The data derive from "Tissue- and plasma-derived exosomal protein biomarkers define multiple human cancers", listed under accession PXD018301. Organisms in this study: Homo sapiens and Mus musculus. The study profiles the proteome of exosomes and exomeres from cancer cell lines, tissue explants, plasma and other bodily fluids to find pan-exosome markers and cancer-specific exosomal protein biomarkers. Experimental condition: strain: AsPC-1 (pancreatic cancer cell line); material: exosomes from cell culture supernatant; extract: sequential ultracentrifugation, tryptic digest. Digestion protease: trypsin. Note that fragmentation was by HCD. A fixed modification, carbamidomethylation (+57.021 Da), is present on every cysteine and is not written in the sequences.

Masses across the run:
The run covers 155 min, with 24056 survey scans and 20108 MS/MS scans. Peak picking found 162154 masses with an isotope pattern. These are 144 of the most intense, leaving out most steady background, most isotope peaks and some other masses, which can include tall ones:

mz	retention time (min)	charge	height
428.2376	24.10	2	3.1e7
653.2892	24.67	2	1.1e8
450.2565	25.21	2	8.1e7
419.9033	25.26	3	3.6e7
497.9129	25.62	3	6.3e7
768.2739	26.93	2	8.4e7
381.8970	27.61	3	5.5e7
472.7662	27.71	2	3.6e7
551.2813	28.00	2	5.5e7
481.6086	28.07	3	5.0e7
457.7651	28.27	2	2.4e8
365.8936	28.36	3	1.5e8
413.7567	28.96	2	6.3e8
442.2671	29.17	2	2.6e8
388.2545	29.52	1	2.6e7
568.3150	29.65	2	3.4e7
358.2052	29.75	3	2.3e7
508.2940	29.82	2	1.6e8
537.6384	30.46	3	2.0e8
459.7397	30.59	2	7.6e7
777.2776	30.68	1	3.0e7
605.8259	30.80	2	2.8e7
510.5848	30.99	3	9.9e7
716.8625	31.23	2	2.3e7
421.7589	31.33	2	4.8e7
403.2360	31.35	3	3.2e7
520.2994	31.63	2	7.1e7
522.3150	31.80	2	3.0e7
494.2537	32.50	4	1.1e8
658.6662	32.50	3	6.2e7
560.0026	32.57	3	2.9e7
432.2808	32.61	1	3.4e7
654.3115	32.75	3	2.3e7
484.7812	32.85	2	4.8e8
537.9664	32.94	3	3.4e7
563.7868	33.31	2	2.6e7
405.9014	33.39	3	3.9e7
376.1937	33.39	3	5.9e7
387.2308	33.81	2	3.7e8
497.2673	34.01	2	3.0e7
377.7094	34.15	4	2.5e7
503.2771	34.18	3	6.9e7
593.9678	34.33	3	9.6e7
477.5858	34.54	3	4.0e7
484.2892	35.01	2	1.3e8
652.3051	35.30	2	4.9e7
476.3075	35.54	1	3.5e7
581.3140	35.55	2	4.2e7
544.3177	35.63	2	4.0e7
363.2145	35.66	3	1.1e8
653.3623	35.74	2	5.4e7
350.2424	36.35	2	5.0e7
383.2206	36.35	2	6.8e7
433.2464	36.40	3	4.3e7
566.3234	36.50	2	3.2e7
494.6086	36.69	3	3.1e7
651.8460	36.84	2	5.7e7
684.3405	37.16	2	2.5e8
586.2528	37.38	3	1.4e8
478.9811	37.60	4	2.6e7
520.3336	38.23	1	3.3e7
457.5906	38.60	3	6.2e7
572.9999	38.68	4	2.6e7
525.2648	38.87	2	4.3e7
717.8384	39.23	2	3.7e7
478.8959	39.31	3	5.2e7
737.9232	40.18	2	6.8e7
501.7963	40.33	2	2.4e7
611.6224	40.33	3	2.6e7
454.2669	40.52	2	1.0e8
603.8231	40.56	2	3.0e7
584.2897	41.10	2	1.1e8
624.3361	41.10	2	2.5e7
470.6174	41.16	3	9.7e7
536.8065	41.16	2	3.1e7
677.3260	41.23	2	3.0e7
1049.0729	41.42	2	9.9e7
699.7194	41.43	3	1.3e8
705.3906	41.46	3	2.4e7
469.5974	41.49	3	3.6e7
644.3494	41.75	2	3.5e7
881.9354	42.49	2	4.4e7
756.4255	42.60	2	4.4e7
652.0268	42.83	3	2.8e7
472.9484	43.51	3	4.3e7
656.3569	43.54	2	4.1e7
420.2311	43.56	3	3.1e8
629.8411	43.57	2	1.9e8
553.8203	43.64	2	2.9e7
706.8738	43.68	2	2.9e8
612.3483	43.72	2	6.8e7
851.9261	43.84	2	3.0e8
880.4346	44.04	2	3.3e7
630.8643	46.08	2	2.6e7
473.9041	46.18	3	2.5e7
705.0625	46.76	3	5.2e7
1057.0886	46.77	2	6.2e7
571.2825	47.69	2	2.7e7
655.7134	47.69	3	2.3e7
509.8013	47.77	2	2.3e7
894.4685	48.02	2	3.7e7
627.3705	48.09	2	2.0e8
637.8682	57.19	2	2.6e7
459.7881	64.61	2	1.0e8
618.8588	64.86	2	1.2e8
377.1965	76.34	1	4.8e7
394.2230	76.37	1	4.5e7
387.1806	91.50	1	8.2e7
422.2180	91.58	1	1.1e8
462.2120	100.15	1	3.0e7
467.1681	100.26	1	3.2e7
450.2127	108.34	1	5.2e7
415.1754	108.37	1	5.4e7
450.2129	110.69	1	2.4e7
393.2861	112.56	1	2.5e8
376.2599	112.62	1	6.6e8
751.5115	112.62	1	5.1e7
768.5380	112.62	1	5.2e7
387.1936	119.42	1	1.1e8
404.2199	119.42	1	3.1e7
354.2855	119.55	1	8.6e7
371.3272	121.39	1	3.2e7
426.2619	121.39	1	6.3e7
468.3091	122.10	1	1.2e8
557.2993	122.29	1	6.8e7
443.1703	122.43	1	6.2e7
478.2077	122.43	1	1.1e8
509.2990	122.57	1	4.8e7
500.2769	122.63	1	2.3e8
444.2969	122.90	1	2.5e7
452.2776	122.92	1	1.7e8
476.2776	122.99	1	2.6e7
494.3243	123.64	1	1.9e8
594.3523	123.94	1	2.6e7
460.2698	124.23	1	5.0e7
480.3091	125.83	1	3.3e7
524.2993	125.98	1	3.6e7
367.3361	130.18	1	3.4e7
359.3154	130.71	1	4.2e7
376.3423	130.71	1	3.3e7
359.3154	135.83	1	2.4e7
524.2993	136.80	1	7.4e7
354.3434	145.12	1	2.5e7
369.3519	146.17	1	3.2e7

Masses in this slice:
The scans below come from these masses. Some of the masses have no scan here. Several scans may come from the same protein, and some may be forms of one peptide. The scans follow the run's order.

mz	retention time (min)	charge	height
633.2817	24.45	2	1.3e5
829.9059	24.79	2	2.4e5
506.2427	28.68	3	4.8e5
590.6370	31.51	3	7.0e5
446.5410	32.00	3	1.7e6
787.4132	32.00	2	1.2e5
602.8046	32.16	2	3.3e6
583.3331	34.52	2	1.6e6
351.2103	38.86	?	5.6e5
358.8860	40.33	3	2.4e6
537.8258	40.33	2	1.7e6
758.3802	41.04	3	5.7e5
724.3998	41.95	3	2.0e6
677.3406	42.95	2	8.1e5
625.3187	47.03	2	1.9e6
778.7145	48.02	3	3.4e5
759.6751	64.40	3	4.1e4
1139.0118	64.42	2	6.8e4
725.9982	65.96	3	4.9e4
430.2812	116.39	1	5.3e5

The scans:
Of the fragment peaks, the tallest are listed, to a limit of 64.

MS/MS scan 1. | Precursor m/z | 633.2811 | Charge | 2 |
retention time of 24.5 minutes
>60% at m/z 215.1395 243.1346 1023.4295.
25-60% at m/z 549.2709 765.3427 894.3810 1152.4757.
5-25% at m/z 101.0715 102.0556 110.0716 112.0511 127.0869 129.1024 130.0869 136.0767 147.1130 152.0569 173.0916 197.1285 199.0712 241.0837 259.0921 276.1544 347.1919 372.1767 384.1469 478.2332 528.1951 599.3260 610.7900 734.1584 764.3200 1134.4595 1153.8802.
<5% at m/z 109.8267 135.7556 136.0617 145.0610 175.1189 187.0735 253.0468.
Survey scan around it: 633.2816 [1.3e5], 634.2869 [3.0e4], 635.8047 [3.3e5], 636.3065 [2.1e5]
Call: IEEESEAMAEK (0.99)
Source protein: Vacuolar protein sorting-associated protein 37C (VPS37C, A5D8V6, Homo sapiens)
Peak identities: [(102.0556, "E immonium"), (129.1024, "y1-H2O"), (130.0869, "y1-NH3"), (147.1130, "y1"), (215.1395, "a2"), (241.0837, "internal EE-H2O"), (243.1346, "b2"), (259.0921, "internal EE"), (276.1544, "y2"), (347.1919, "y3"), (372.1767, "b3"), (478.2332, "y4"), (549.2709, "y5"), (765.3427, "y7"), (894.3810, "y8"), (1023.4295, "y9"), (1134.4595, "y10-H2O"), (1152.4757, "y10")]

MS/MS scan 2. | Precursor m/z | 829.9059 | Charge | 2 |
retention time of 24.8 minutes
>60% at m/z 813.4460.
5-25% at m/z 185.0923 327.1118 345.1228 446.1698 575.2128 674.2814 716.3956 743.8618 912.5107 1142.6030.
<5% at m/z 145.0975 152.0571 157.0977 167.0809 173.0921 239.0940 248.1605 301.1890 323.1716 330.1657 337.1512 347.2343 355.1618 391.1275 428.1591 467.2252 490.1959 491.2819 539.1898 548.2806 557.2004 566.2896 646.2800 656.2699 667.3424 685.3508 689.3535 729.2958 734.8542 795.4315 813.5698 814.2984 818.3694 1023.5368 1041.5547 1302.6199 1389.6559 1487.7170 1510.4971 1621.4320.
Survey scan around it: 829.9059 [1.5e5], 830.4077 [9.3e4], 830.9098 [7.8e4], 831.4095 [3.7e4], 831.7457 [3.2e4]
Call: TAPSCTEVPPQGSVTK (0.99)
Source protein: E3 ubiquitin-protein ligase makorin-1 (Mkrn1, Q9QXP6, Mus musculus)
Peak identities: [(145.0975, "a2"), (157.0977, "internal PS-CO"), (167.0809, "internal PS-H2O"), (173.0921, "b2"), (185.0923, "internal PS"), (248.1605, "y2"), (323.1716, "internal PPQ"), (327.1118, "internal PSC-H2O"), (330.1657, "internal TEV"), (345.1228, "internal PSC"), (391.1275, "internal CTE"), (446.1698, "internal PSCT"), (467.2252, "internal PPQGS"), (490.1959, "internal CTEV"), (491.2819, "y5"), (566.2896, "internal PPQGSV"), (575.2128, "internal PSCTE"), (674.2814, "internal PSCTEV"), (716.3956, "y7"), (734.8542, "y14-H2O²⁺"), (743.8618, "y14²⁺"), (795.4315, "y8-H2O"), (813.4460, "y8"), (912.5107, "y9"), (1023.5368, "y10-H2O"), (1041.5547, "y10"), (1142.6030, "y11"), (1302.6199, "y12"), (1389.6559, "y13")]

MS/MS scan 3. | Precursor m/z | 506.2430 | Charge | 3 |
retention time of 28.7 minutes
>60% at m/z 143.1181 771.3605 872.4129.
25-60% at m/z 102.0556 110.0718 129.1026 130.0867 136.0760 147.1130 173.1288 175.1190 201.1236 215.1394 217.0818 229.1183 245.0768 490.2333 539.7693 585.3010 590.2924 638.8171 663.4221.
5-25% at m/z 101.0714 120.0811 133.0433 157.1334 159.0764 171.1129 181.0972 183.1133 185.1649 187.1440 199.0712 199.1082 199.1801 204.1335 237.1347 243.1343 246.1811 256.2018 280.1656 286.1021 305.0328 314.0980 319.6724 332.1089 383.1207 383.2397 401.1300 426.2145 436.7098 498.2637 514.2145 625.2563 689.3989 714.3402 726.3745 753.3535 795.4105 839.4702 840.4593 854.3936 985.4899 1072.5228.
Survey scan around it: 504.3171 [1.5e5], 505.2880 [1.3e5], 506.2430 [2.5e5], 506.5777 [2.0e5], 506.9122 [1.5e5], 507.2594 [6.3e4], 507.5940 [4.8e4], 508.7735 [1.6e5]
Call: IDESSLTGESDHVK (0.99)
Source protein: Plasma membrane calcium-transporting ATPase 4 (ATP2B4, P23634, Homo sapiens) (or a close relative)
Peak identities: [(102.0556, "E immonium"), (110.0718, "H immonium"), (129.1026, "y1-H2O"), (130.0867, "y1-NH3"), (147.1130, "y1"), (201.1236, "a2"), (229.1183, "b2"), (246.1811, "y2"), (314.0980, "internal DES-H2O"), (332.1089, "internal DES"), (383.2397, "y3"), (436.7098, "y8²⁺"), (498.2637, "y4"), (514.2145, "b5-H2O"), (585.3010, "y5"), (714.3402, "y6"), (753.3535, "y7-H2O"), (771.3605, "y7"), (854.3936, "y8-H2O"), (872.4129, "y8"), (985.4899, "y9"), (1072.5228, "y10")]

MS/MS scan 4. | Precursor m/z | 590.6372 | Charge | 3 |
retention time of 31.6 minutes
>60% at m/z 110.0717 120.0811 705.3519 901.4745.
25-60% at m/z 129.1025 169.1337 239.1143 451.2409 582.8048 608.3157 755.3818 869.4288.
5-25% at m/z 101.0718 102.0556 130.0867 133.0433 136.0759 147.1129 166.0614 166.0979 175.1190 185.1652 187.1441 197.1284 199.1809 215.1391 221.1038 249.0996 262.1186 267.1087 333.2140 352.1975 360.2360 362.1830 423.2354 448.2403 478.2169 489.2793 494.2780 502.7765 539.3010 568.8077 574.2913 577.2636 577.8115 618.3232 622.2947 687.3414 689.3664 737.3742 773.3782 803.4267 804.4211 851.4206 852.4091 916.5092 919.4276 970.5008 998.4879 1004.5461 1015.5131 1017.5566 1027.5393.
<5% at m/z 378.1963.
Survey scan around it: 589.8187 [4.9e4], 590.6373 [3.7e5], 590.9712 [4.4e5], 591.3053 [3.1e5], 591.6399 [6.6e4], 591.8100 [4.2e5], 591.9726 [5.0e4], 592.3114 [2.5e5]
Call: HTLAANFNPVSEERGK (0.99)
Source protein: Cation-dependent mannose-6-phosphate receptor (M6pr, P24668, Mus musculus)
Peak identities: [(102.0556, "E immonium"), (110.0717, "H immonium"), (120.0811, "F immonium"), (129.1025, "y1-H2O"), (130.0867, "y1-NH3"), (147.1129, "y1"), (169.1337, "internal PV-CO"), (187.1441, "internal TL-CO"), (197.1284, "internal PV"), (215.1391, "internal TL"), (221.1038, "b2-H2O"), (239.1143, "b2"), (262.1186, "internal NF"), (352.1975, "b3"), (360.2360, "y3"), (378.1963, "b7²⁺"), (423.2354, "b4"), (451.2409, "y8²⁺"), (489.2793, "y4"), (494.2780, "b5"), (608.3157, "b6"), (618.3232, "y5"), (687.3414, "y6-H2O"), (705.3519, "y6"), (737.3742, "b7-H2O"), (755.3818, "b7"), (804.4211, "y7"), (851.4206, "b8-H2O"), (852.4091, "b8-NH3"), (869.4288, "b8"), (901.4745, "y8"), (998.4879, "y9-NH3"), (1015.5131, "y9")]

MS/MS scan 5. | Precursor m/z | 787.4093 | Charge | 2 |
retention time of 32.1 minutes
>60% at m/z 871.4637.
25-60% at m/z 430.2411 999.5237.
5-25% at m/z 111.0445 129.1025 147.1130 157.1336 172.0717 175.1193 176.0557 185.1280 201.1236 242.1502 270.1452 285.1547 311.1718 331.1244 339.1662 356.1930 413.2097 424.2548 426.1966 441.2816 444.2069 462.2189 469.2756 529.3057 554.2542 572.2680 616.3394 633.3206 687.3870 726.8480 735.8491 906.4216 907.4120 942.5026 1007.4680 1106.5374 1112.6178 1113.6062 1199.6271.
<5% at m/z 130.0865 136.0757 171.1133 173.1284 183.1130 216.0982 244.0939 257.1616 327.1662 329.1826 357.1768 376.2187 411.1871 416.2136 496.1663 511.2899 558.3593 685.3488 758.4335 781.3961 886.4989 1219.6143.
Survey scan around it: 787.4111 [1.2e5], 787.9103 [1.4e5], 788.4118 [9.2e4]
Call: LSSSSLGAPSASVPASR (0.90)
Source protein: Transmembrane channel-like protein 8 (Tmc8, Q7TN58, Mus musculus)
Peak identities: [(171.1133, "internal LG"), (173.1284, "a2"), (175.1193, "y1"), (183.1130, "b2-H2O"), (201.1236, "b2"), (242.1502, "internal LGA"), (270.1452, "b3-H2O"), (327.1662, "internal APSA"), (329.1826, "internal SLGA"), (357.1768, "b4-H2O"), (413.2097, "y4-NH3"), (430.2411, "y4"), (444.2069, "b5-H2O"), (462.2189, "b5"), (529.3057, "y5"), (616.3394, "y6"), (685.3488, "b8-H2O"), (687.3870, "y7"), (871.4637, "y9"), (942.5026, "y10"), (999.5237, "y11"), (1112.6178, "y12"), (1199.6271, "y13")]

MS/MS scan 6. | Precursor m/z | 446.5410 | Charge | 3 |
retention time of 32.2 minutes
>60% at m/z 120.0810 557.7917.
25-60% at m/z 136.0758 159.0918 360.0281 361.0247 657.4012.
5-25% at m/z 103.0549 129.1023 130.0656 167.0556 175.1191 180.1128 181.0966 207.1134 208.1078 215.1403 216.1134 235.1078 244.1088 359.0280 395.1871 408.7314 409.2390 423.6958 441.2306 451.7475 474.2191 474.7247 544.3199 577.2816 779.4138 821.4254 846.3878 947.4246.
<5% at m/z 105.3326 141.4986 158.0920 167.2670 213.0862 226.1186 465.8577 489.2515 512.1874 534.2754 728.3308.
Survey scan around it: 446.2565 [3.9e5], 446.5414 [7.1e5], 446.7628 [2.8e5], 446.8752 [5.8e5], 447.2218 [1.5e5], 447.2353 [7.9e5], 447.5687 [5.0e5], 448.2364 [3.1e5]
Call: FGWTGPDCNRK (0.90)
Source protein: L-dopachrome tautomerase (Dct, P29812, Mus musculus)
Peak identities: [(120.0810, "F immonium"), (129.1023, "y1-H2O"), (159.0918, "W immonium"), (395.1871, "y6²⁺"), (423.6958, "y7²⁺"), (474.2191, "y8²⁺"), (474.7247, "y8²⁺ iso1"), (577.2816, "y4"), (846.3878, "y7"), (947.4246, "y8")]

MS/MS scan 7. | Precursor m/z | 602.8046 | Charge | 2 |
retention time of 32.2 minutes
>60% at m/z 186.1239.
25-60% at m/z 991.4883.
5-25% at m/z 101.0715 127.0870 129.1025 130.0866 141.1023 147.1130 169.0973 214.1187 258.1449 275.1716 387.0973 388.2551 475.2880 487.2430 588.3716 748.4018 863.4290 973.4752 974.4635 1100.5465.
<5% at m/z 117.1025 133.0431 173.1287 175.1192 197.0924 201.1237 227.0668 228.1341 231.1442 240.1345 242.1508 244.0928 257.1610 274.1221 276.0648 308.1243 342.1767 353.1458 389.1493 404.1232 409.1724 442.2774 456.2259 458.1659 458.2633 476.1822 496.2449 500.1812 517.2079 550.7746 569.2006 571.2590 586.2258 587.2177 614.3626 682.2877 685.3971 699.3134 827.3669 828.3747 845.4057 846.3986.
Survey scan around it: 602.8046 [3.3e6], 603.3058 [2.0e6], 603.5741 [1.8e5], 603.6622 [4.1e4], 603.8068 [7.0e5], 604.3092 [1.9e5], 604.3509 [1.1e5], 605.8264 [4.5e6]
Call: NVQDCLSLQK (0.99)
Source protein: L-dopachrome tautomerase (Dct, P29812, Mus musculus)
Peak identities: [(101.0715, "Q immonium"), (129.1025, "y1-H2O"), (130.0866, "y1-NH3"), (133.0431, "C(cam) immonium"), (147.1130, "y1"), (173.1287, "internal LS-CO"), (186.1239, "a2"), (197.0924, "b2-NH3"), (201.1237, "internal LS"), (214.1187, "b2"), (228.1341, "internal VQ"), (242.1508, "internal LQ"), (244.0928, "internal QD"), (257.1610, "y2-H2O"), (258.1449, "y2-NH3"), (274.1221, "internal CL"), (275.1716, "y2"), (276.0648, "internal DC"), (342.1767, "b3"), (388.2551, "y3"), (389.1493, "internal DCL"), (404.1232, "internal QDC"), (458.2633, "y4-NH3"), (475.2880, "y4"), (476.1822, "internal DCLS"), (487.2430, "y8-H2O²⁺"), (496.2449, "y8²⁺"), (517.2079, "internal QDCL"), (588.3716, "y5"), (748.4018, "y6"), (846.3986, "y7-NH3"), (863.4290, "y7"), (973.4752, "y8-H2O"), (974.4635, "y8-NH3"), (991.4883, "y8")]

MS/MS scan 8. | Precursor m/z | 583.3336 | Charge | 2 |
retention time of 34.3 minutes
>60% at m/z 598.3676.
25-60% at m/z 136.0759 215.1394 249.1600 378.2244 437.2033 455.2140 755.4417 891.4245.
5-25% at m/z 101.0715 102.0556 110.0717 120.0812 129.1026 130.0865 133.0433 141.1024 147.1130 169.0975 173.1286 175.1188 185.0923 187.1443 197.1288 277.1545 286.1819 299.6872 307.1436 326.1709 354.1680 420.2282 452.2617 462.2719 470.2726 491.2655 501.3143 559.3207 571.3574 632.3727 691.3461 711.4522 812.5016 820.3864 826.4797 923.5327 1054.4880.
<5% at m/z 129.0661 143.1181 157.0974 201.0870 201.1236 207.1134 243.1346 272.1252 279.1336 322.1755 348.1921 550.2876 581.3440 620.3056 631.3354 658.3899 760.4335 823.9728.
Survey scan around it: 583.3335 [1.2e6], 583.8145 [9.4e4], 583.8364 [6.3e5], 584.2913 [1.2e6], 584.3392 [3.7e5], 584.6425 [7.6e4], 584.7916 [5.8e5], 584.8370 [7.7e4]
Call: (pyro)-QEITLPPTRK (0.95)
Source protein: Cell surface glycoprotein MUC18 (Mcam, Q8R2Y2, Mus musculus)
Peak identities: [(101.0715, "Q immonium"), (102.0556, "E immonium"), (129.1026, "y1-H2O"), (130.0865, "y1-NH3"), (147.1130, "y1"), (299.6872, "y5²⁺"), (326.1709, "a3"), (354.1680, "b3"), (437.2033, "b4-H2O"), (452.2617, "internal PPTR"), (455.2140, "b4"), (501.3143, "y4"), (550.2876, "b5-H2O"), (581.3440, "y5-NH3"), (598.3676, "y5"), (711.4522, "y6"), (812.5016, "y7")]
Likely also present: LYAEAEALCK/2 at m/z 584.29, with b2 277.1545, y2 307.1436, b3 348.1921, y3 420.2282, y4 491.2655, y5 620.3056, y6 691.3461, y7 820.3864, y8 891.4245, y9 1054.4880

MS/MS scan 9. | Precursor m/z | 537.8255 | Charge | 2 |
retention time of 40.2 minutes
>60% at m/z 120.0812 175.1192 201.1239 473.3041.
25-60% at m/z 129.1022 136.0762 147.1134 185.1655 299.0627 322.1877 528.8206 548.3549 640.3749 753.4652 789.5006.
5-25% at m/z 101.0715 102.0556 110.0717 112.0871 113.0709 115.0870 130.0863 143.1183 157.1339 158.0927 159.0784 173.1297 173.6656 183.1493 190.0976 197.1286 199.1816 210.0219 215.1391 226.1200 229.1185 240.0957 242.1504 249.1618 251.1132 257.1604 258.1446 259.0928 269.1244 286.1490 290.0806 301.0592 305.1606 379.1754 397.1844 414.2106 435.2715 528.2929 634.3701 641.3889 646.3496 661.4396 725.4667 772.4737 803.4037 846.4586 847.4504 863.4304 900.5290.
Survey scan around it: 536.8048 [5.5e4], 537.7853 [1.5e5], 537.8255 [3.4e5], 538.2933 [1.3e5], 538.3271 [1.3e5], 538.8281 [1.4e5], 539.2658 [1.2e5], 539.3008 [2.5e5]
Call: ERQILIFR (0.99)
Source protein: Cell surface glycoprotein MUC18 (Mcam, Q8R2Y2, Mus musculus)
Peak identities: [(101.0715, "Q immonium"), (102.0556, "a1"), (112.0871, "R-NH3 immonium"), (120.0812, "F immonium"), (158.0927, "y1-NH3"), (175.1192, "y1"), (242.1504, "internal QI"), (269.1244, "b2-NH3"), (286.1490, "b2"), (305.1606, "y2-NH3"), (322.1877, "y2"), (397.1844, "b3-NH3"), (414.2106, "b3"), (435.2715, "y3"), (473.3041, "y7²⁺"), (528.8206, "precursor-H2O²⁺"), (548.3549, "y4"), (640.3749, "b5"), (661.4396, "y5"), (725.4667, "a6"), (753.4652, "b6"), (772.4737, "y6-NH3"), (789.5006, "y6"), (900.5290, "b7")]

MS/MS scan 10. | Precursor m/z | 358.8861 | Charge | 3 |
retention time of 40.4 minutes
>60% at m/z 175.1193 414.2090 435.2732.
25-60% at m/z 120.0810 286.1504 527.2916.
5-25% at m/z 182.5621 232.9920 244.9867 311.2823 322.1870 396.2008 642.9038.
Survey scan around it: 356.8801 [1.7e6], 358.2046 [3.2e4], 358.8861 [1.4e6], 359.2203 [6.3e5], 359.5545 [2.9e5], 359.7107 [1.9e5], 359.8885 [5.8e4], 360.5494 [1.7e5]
Same neutral mass as scan 9, at another charge and at about the same time. The peaks in common include scan 9's b2, b3, y1, y2 and y3.
Call: ERQILIFR (0.99)
Source protein: Cell surface glycoprotein MUC18 (Mcam, Q8R2Y2, Mus musculus)
Peak identities: [(120.0810, "F immonium"), (175.1193, "y1"), (286.1504, "b2"), (322.1870, "y2"), (396.2008, "b3-H2O"), (414.2090, "b3"), (435.2732, "y3"), (527.2916, "b4")]

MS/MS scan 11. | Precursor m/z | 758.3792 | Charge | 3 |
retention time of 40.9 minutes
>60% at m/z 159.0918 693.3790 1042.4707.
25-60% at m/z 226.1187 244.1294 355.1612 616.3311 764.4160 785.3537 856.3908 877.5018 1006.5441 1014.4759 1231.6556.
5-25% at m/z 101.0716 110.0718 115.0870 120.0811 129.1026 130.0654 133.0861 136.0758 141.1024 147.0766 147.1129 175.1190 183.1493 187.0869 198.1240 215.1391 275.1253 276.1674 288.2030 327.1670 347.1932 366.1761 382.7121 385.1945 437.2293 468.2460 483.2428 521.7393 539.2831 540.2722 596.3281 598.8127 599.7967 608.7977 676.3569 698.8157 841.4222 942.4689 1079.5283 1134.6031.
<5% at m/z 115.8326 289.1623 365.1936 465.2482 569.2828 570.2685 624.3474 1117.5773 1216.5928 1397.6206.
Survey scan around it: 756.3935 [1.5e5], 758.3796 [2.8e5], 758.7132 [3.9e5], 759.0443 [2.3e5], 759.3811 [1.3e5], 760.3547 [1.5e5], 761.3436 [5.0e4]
Call: RNNPSTDAWPQELAPIGHNR (0.99)
Source protein: L-dopachrome tautomerase (Dct, P29812, Mus musculus)
Peak identities: [(101.0716, "Q immonium"), (110.0718, "H immonium"), (159.0918, "W immonium"), (175.1190, "y1"), (198.1240, "internal PQ-CO"), (226.1187, "internal PQ"), (289.1623, "y2"), (347.1932, "y6²⁺"), (355.1612, "internal PQE"), (382.7121, "y7²⁺"), (385.1945, "b3"), (468.2460, "internal PQEL"), (483.2428, "y4"), (521.7393, "b9²⁺"), (539.2831, "internal PQELA"), (569.2828, "b5"), (570.2685, "b10²⁺"), (596.3281, "y5"), (616.3311, "y11²⁺"), (676.3569, "y6-NH3"), (693.3790, "y6"), (698.8157, "b12²⁺"), (764.4160, "y7"), (785.3537, "b7"), (856.3908, "b8"), (877.5018, "y8"), (1006.5441, "y9"), (1014.4759, "a9"), (1042.4707, "b9"), (1117.5773, "y10-NH3"), (1134.6031, "y10"), (1231.6556, "y11")]

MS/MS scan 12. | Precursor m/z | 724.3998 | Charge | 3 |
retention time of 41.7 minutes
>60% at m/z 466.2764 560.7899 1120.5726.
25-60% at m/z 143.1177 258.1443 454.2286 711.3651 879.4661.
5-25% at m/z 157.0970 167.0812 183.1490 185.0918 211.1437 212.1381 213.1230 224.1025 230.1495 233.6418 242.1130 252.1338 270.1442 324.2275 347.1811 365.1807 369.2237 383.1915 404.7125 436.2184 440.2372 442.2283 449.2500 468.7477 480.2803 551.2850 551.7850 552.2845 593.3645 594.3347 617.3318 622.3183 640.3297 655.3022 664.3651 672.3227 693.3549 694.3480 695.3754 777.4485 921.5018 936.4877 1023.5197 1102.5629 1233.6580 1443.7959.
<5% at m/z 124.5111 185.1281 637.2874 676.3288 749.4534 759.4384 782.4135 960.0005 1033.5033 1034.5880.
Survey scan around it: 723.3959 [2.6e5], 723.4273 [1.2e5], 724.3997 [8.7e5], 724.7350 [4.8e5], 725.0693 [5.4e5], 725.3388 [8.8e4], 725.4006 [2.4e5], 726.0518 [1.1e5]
Call: TSVPFLFSKELIVFQMQR at M+1 (0.50)
Source protein: Tripartite motif-containing protein 66 (TRIM66, O15016, Homo sapiens), if the peptide is right
Peak identities: [(270.1442, "b3-H2O"), (404.7125, "y6²⁺"), (879.4661, "b8"), (921.5018, "y7"), (1034.5880, "y8"), (1443.7959, "b13-H2O")]

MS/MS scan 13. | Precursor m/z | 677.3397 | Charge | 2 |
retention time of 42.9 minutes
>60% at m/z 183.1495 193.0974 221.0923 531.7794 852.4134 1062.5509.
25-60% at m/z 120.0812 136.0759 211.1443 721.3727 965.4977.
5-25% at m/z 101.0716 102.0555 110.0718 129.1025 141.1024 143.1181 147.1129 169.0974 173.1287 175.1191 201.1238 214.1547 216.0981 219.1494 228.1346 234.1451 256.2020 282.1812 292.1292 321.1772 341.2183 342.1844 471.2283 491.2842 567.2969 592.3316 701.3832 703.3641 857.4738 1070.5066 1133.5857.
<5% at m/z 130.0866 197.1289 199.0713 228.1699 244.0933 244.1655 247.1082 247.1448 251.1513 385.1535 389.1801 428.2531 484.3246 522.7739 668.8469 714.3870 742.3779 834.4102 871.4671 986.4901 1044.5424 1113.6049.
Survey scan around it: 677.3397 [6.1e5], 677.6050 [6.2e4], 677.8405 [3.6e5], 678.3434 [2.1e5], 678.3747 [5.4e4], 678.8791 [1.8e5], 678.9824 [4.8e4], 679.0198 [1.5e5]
Call: GYAPLMETGLSSK (0.99)
Source protein: L-dopachrome tautomerase (Dct, P29812, Mus musculus)
Peak identities: [(102.0555, "E immonium"), (129.1025, "y1-H2O"), (130.0866, "y1-NH3"), (136.0759, "Y immonium"), (141.1024, "internal AP-CO"), (147.1129, "y1"), (169.0974, "internal AP"), (173.1287, "internal LS-CO"), (183.1495, "internal PL-CO"), (193.0974, "a2"), (201.1238, "internal LS"), (211.1443, "internal PL"), (221.0923, "b2"), (234.1451, "y2"), (282.1812, "internal APL"), (292.1292, "b3"), (321.1772, "y3"), (342.1844, "internal PLM"), (389.1801, "b4"), (471.2283, "internal PLME"), (491.2842, "y5"), (522.7739, "y10-H2O²⁺"), (531.7794, "y10²⁺"), (567.2969, "y11²⁺"), (592.3316, "y6"), (703.3641, "y7-H2O"), (721.3727, "y7"), (834.4102, "y8-H2O"), (852.4134, "y8"), (965.4977, "y9"), (1044.5424, "y10-H2O"), (1062.5509, "y10"), (1133.5857, "y11")]

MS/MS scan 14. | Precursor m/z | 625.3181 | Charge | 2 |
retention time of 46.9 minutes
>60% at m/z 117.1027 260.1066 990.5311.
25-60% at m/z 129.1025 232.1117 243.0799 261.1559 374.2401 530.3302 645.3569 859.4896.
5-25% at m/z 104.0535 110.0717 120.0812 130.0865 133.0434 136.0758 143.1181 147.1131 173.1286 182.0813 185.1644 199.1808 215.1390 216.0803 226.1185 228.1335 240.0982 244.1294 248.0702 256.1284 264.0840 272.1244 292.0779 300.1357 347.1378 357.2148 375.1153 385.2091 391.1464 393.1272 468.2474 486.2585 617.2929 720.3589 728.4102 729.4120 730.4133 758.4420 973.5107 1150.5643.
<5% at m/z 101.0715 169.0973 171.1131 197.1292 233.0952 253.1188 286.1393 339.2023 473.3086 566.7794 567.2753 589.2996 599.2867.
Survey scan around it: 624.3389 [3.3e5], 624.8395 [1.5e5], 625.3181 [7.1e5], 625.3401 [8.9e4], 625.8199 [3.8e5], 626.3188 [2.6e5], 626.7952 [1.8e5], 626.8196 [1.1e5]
Call: VCMTLDGVLNK (0.99)
Source protein: L-dopachrome tautomerase (Dct, P29812, Mus musculus)
Peak identities: [(104.0535, "M immonium"), (129.1025, "y1-H2O"), (130.0865, "y1-NH3"), (133.0434, "C(cam) immonium"), (147.1131, "y1"), (197.1292, "internal TL-H2O"), (215.1390, "internal TL"), (228.1335, "internal LN"), (232.1117, "a2"), (233.0952, "internal MT"), (244.1294, "y2-NH3"), (260.1066, "b2"), (261.1559, "y2"), (264.0840, "internal CM-CO"), (272.1244, "internal DGV"), (286.1393, "internal LDG"), (292.0779, "internal CM"), (357.2148, "y3-NH3"), (374.2401, "y3"), (375.1153, "internal CMT-H2O"), (385.2091, "internal LDGV"), (391.1464, "b3"), (393.1272, "internal CMT"), (473.3086, "y4"), (530.3302, "y5"), (566.7794, "y10-H2O²⁺"), (567.2753, "y10-NH3²⁺"), (645.3569, "y6"), (758.4420, "y7"), (859.4896, "y8"), (973.5107, "y9-NH3"), (990.5311, "y9"), (1150.5643, "y10")]

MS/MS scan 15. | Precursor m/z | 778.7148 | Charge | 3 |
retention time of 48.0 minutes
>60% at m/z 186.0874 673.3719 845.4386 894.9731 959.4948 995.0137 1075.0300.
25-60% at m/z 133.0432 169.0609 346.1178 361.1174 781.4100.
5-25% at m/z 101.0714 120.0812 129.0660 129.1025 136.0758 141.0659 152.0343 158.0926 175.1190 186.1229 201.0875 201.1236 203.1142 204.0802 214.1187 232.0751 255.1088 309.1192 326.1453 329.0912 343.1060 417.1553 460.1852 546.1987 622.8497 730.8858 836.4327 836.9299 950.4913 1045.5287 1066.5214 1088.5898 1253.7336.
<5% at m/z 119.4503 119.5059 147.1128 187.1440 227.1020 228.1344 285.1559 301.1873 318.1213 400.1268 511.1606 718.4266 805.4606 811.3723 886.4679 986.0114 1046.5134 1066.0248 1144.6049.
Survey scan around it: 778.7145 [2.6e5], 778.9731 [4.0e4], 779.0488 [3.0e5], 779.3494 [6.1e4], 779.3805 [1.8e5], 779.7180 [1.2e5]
Call: GQCAEVQTDTRPWSGPYILR (0.99)
Source protein: L-dopachrome tautomerase (Dct, P29812, Mus musculus)
Peak identities: [(101.0714, "Q immonium"), (133.0432, "C(cam) immonium"), (136.0758, "Y immonium"), (158.0926, "a2"), (169.0609, "b2-NH3"), (175.1190, "y1"), (186.0874, "b2"), (201.0875, "internal AE"), (204.0802, "internal CA-CO"), (228.1344, "internal VQ"), (232.0751, "internal CA"), (318.1213, "a3"), (329.0912, "b3-NH3"), (343.1060, "internal CAE-H2O"), (346.1178, "b3"), (361.1174, "internal CAE"), (400.1268, "b4-NH3"), (417.1553, "b4"), (460.1852, "internal CAEV"), (546.1987, "b5"), (622.8497, "y10²⁺"), (673.3719, "y11²⁺"), (718.4266, "y6"), (730.8858, "y12²⁺"), (781.4100, "y13²⁺"), (805.4606, "y7"), (836.4327, "y14-H2O²⁺"), (836.9299, "y14-NH3²⁺"), (845.4386, "y14²⁺"), (886.4679, "y15-NH3²⁺"), (894.9731, "y15²⁺"), (950.4913, "y16-H2O²⁺"), (959.4948, "y16²⁺"), (986.0114, "y17-H2O²⁺"), (995.0137, "y17²⁺"), (1066.0248, "y18-H2O²⁺"), (1066.5214, "y18-NH3²⁺"), (1075.0300, "y18²⁺"), (1088.5898, "y9")]

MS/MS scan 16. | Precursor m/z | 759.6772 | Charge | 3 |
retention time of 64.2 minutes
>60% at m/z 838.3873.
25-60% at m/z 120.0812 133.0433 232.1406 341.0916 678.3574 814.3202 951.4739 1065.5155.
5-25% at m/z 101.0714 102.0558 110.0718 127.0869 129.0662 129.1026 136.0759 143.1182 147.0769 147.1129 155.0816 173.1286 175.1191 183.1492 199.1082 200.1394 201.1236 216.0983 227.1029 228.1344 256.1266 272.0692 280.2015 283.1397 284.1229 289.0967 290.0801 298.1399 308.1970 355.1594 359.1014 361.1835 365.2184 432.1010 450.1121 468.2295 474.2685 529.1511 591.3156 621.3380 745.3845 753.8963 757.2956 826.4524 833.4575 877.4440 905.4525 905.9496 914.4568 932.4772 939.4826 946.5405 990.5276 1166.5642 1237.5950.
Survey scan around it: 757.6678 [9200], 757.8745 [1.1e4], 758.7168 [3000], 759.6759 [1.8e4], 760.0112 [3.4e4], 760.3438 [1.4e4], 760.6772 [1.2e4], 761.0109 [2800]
Call: ECCPPLGPEATNICGFLEGR (0.99)
Source protein: L-dopachrome tautomerase (Dct, P29812, Mus musculus)
Peak identities: [(102.0558, "a1"), (120.0812, "F immonium"), (127.0869, "internal GP-CO"), (133.0433, "C(cam) immonium"), (155.0816, "internal GP"), (175.1191, "y1"), (199.1082, "internal PE-CO"), (200.1394, "internal NI-CO"), (216.0983, "internal TN"), (227.1029, "internal PE"), (228.1344, "internal NI"), (232.1406, "y2"), (272.0692, "b2-H2O"), (284.1229, "internal GPE"), (290.0801, "b2"), (298.1399, "internal PEA"), (308.1970, "internal PPL"), (355.1594, "internal GPEA"), (361.1835, "y3"), (365.2184, "internal PPLG"), (432.1010, "b3-H2O"), (450.1121, "b3"), (468.2295, "internal CPPL"), (474.2685, "y4"), (529.1511, "b4-H2O"), (591.3156, "internal PPLGPE"), (621.3380, "y5"), (678.3574, "y6"), (757.2956, "b6"), (814.3202, "b7"), (838.3873, "y7"), (905.4525, "y17-H2O²⁺"), (905.9496, "y17-NH3²⁺"), (914.4568, "y17²⁺"), (951.4739, "y8"), (1065.5155, "y9"), (1166.5642, "y10"), (1237.5950, "y11")]

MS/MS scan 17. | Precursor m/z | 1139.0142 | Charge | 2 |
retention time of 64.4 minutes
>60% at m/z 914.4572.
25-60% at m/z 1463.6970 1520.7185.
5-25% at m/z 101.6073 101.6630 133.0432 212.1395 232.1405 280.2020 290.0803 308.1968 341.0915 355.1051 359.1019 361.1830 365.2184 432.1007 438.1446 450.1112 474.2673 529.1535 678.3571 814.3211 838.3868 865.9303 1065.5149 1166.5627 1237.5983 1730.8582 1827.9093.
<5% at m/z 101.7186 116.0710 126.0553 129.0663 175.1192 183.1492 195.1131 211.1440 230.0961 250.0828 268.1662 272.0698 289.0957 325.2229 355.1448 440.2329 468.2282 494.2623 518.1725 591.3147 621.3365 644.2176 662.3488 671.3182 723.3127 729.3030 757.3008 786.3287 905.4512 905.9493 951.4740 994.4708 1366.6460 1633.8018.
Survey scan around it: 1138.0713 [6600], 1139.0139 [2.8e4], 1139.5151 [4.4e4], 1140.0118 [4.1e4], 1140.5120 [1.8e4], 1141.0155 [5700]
The same neutral mass as scan 16, at another charge and at about the same time. Recurring here: that scan's y5, y6, y7, y8, y9, y10, y11 and y17²⁺.
Call: ECCPPLGPEATNICGFLEGR (0.99)
Source protein: L-dopachrome tautomerase (Dct, P29812, Mus musculus)
Peak identities: [(133.0432, "C(cam) immonium"), (175.1192, "y1"), (183.1492, "internal PL-CO"), (195.1131, "internal PP"), (211.1440, "internal PL"), (232.1405, "y2"), (268.1662, "internal PLG"), (272.0698, "b2-H2O"), (290.0803, "b2"), (308.1968, "internal PPL"), (355.1448, "internal CPP"), (361.1830, "y3"), (365.2184, "internal PPLG"), (432.1007, "b3-H2O"), (450.1112, "b3"), (468.2282, "internal CPPL"), (474.2673, "y4"), (494.2623, "internal PLGPE"), (529.1535, "b4-H2O"), (591.3147, "internal PPLGPE"), (621.3365, "y5"), (644.2176, "b5"), (678.3571, "y6"), (729.3030, "a6"), (757.3008, "b6"), (786.3287, "a7"), (814.3211, "b7"), (838.3868, "y7"), (865.9303, "y16²⁺"), (905.4512, "y17-H2O²⁺"), (905.9493, "y17-NH3²⁺"), (914.4572, "y17²⁺"), (951.4740, "y8"), (994.4708, "y18²⁺"), (1065.5149, "y9"), (1166.5627, "y10"), (1237.5983, "y11"), (1366.6460, "y12"), (1463.6970, "y13"), (1520.7185, "y14"), (1633.8018, "y15"), (1730.8582, "y16"), (1827.9093, "y17")]

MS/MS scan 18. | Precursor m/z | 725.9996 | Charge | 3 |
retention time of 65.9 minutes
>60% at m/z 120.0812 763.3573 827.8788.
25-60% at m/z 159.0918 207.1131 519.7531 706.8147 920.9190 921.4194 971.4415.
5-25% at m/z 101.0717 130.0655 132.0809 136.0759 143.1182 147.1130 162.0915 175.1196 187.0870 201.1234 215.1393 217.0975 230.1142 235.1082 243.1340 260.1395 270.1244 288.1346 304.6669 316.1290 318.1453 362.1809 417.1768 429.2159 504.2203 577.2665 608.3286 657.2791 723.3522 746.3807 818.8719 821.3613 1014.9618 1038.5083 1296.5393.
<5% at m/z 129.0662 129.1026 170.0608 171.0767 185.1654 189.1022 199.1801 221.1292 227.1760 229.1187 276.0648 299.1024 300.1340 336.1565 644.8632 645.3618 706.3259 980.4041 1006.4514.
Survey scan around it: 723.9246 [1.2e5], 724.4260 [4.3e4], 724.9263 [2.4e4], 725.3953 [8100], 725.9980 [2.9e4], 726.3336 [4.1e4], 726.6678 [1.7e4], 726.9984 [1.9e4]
Call: FSTWEIVCDSLDDYNRR (0.99)
Source protein: L-dopachrome tautomerase (Dct, P29812, Mus musculus)
Peak identities: [(120.0812, "F immonium"), (136.0759, "Y immonium"), (159.0918, "W immonium"), (175.1196, "y1"), (201.1234, "internal SL"), (207.1131, "a2"), (215.1393, "internal EI-CO"), (217.0975, "b2-H2O"), (229.1187, "internal LD"), (235.1082, "b2"), (243.1340, "internal EI"), (260.1395, "internal TW-CO"), (270.1244, "internal TW-H2O"), (276.0648, "internal CD"), (288.1346, "internal TW"), (304.6669, "y4²⁺"), (316.1290, "internal WE"), (318.1453, "b3-H2O"), (336.1565, "b3"), (362.1809, "y5²⁺"), (417.1768, "internal TWE"), (429.2159, "internal WEI"), (504.2203, "b4-H2O"), (519.7531, "y8²⁺"), (577.2665, "y9²⁺"), (608.3286, "y4"), (657.2791, "y10²⁺"), (706.3259, "y5-NH3"), (706.8147, "y11²⁺"), (723.3522, "y5"), (763.3573, "y12²⁺"), (818.8719, "y13-H2O²⁺"), (821.3613, "y6-NH3"), (827.8788, "y13²⁺"), (920.9190, "y14²⁺"), (921.4194, "y14²⁺ iso1"), (971.4415, "y15²⁺"), (1006.4514, "y16-NH3²⁺"), (1014.9618, "y16²⁺"), (1038.5083, "y8"), (1296.5393, "y10-NH3")]

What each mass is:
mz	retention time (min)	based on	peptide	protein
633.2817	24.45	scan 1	IEEESEAMAEK	VPS37C
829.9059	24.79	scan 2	TAPSCTEVPPQGSVTK	Mkrn1
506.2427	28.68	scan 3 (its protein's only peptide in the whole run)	IDESSLTGESDHVK	ATP2B4 (or a close relative) (rests on one peptide)
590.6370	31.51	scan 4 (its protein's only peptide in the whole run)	HTLAANFNPVSEERGK	M6pr (rests on one peptide)
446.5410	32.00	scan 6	FGWTGPDCNRK	Dct
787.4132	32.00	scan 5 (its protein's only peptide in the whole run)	LSSSSLGAPSASVPASR	Tmc8 (rests on one peptide)
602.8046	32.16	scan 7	NVQDCLSLQK	Dct
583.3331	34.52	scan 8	(pyro)-QEITLPPTRK	Mcam
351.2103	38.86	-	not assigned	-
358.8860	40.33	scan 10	ERQILIFR	Mcam
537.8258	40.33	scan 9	ERQILIFR	Mcam
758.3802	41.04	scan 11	RNNPSTDAWPQELAPIGHNR	Dct
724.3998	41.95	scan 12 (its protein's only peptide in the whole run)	TSVPFLFSKELIVFQMQR at M+1 (uncertain)	TRIM66, if the peptide is right (rests on one peptide)
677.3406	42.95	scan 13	GYAPLMETGLSSK	Dct
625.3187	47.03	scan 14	VCMTLDGVLNK	Dct
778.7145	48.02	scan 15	GQCAEVQTDTRPWSGPYILR	Dct
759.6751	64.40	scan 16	ECCPPLGPEATNICGFLEGR	Dct
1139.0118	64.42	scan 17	ECCPPLGPEATNICGFLEGR	Dct
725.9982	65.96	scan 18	FSTWEIVCDSLDDYNRR	Dct
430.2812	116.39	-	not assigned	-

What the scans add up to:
- Scans 6, 7, 11, 13, 14, 15, 16, 17 and 18: 8 peptides of L-dopachrome tautomerase (Dct, P29812, Mus musculus). These scans cover residues 28-78, 111-121, 279-295, 324-333, 409-428 and 499-511 of its 517 residues.
- Scans 8, 9 and 10: 2 peptides of Cell surface glycoprotein MUC18 (Mcam, Q8R2Y2, Mus musculus). These scans cover residues 70-77 and 598-607 of its 648 residues.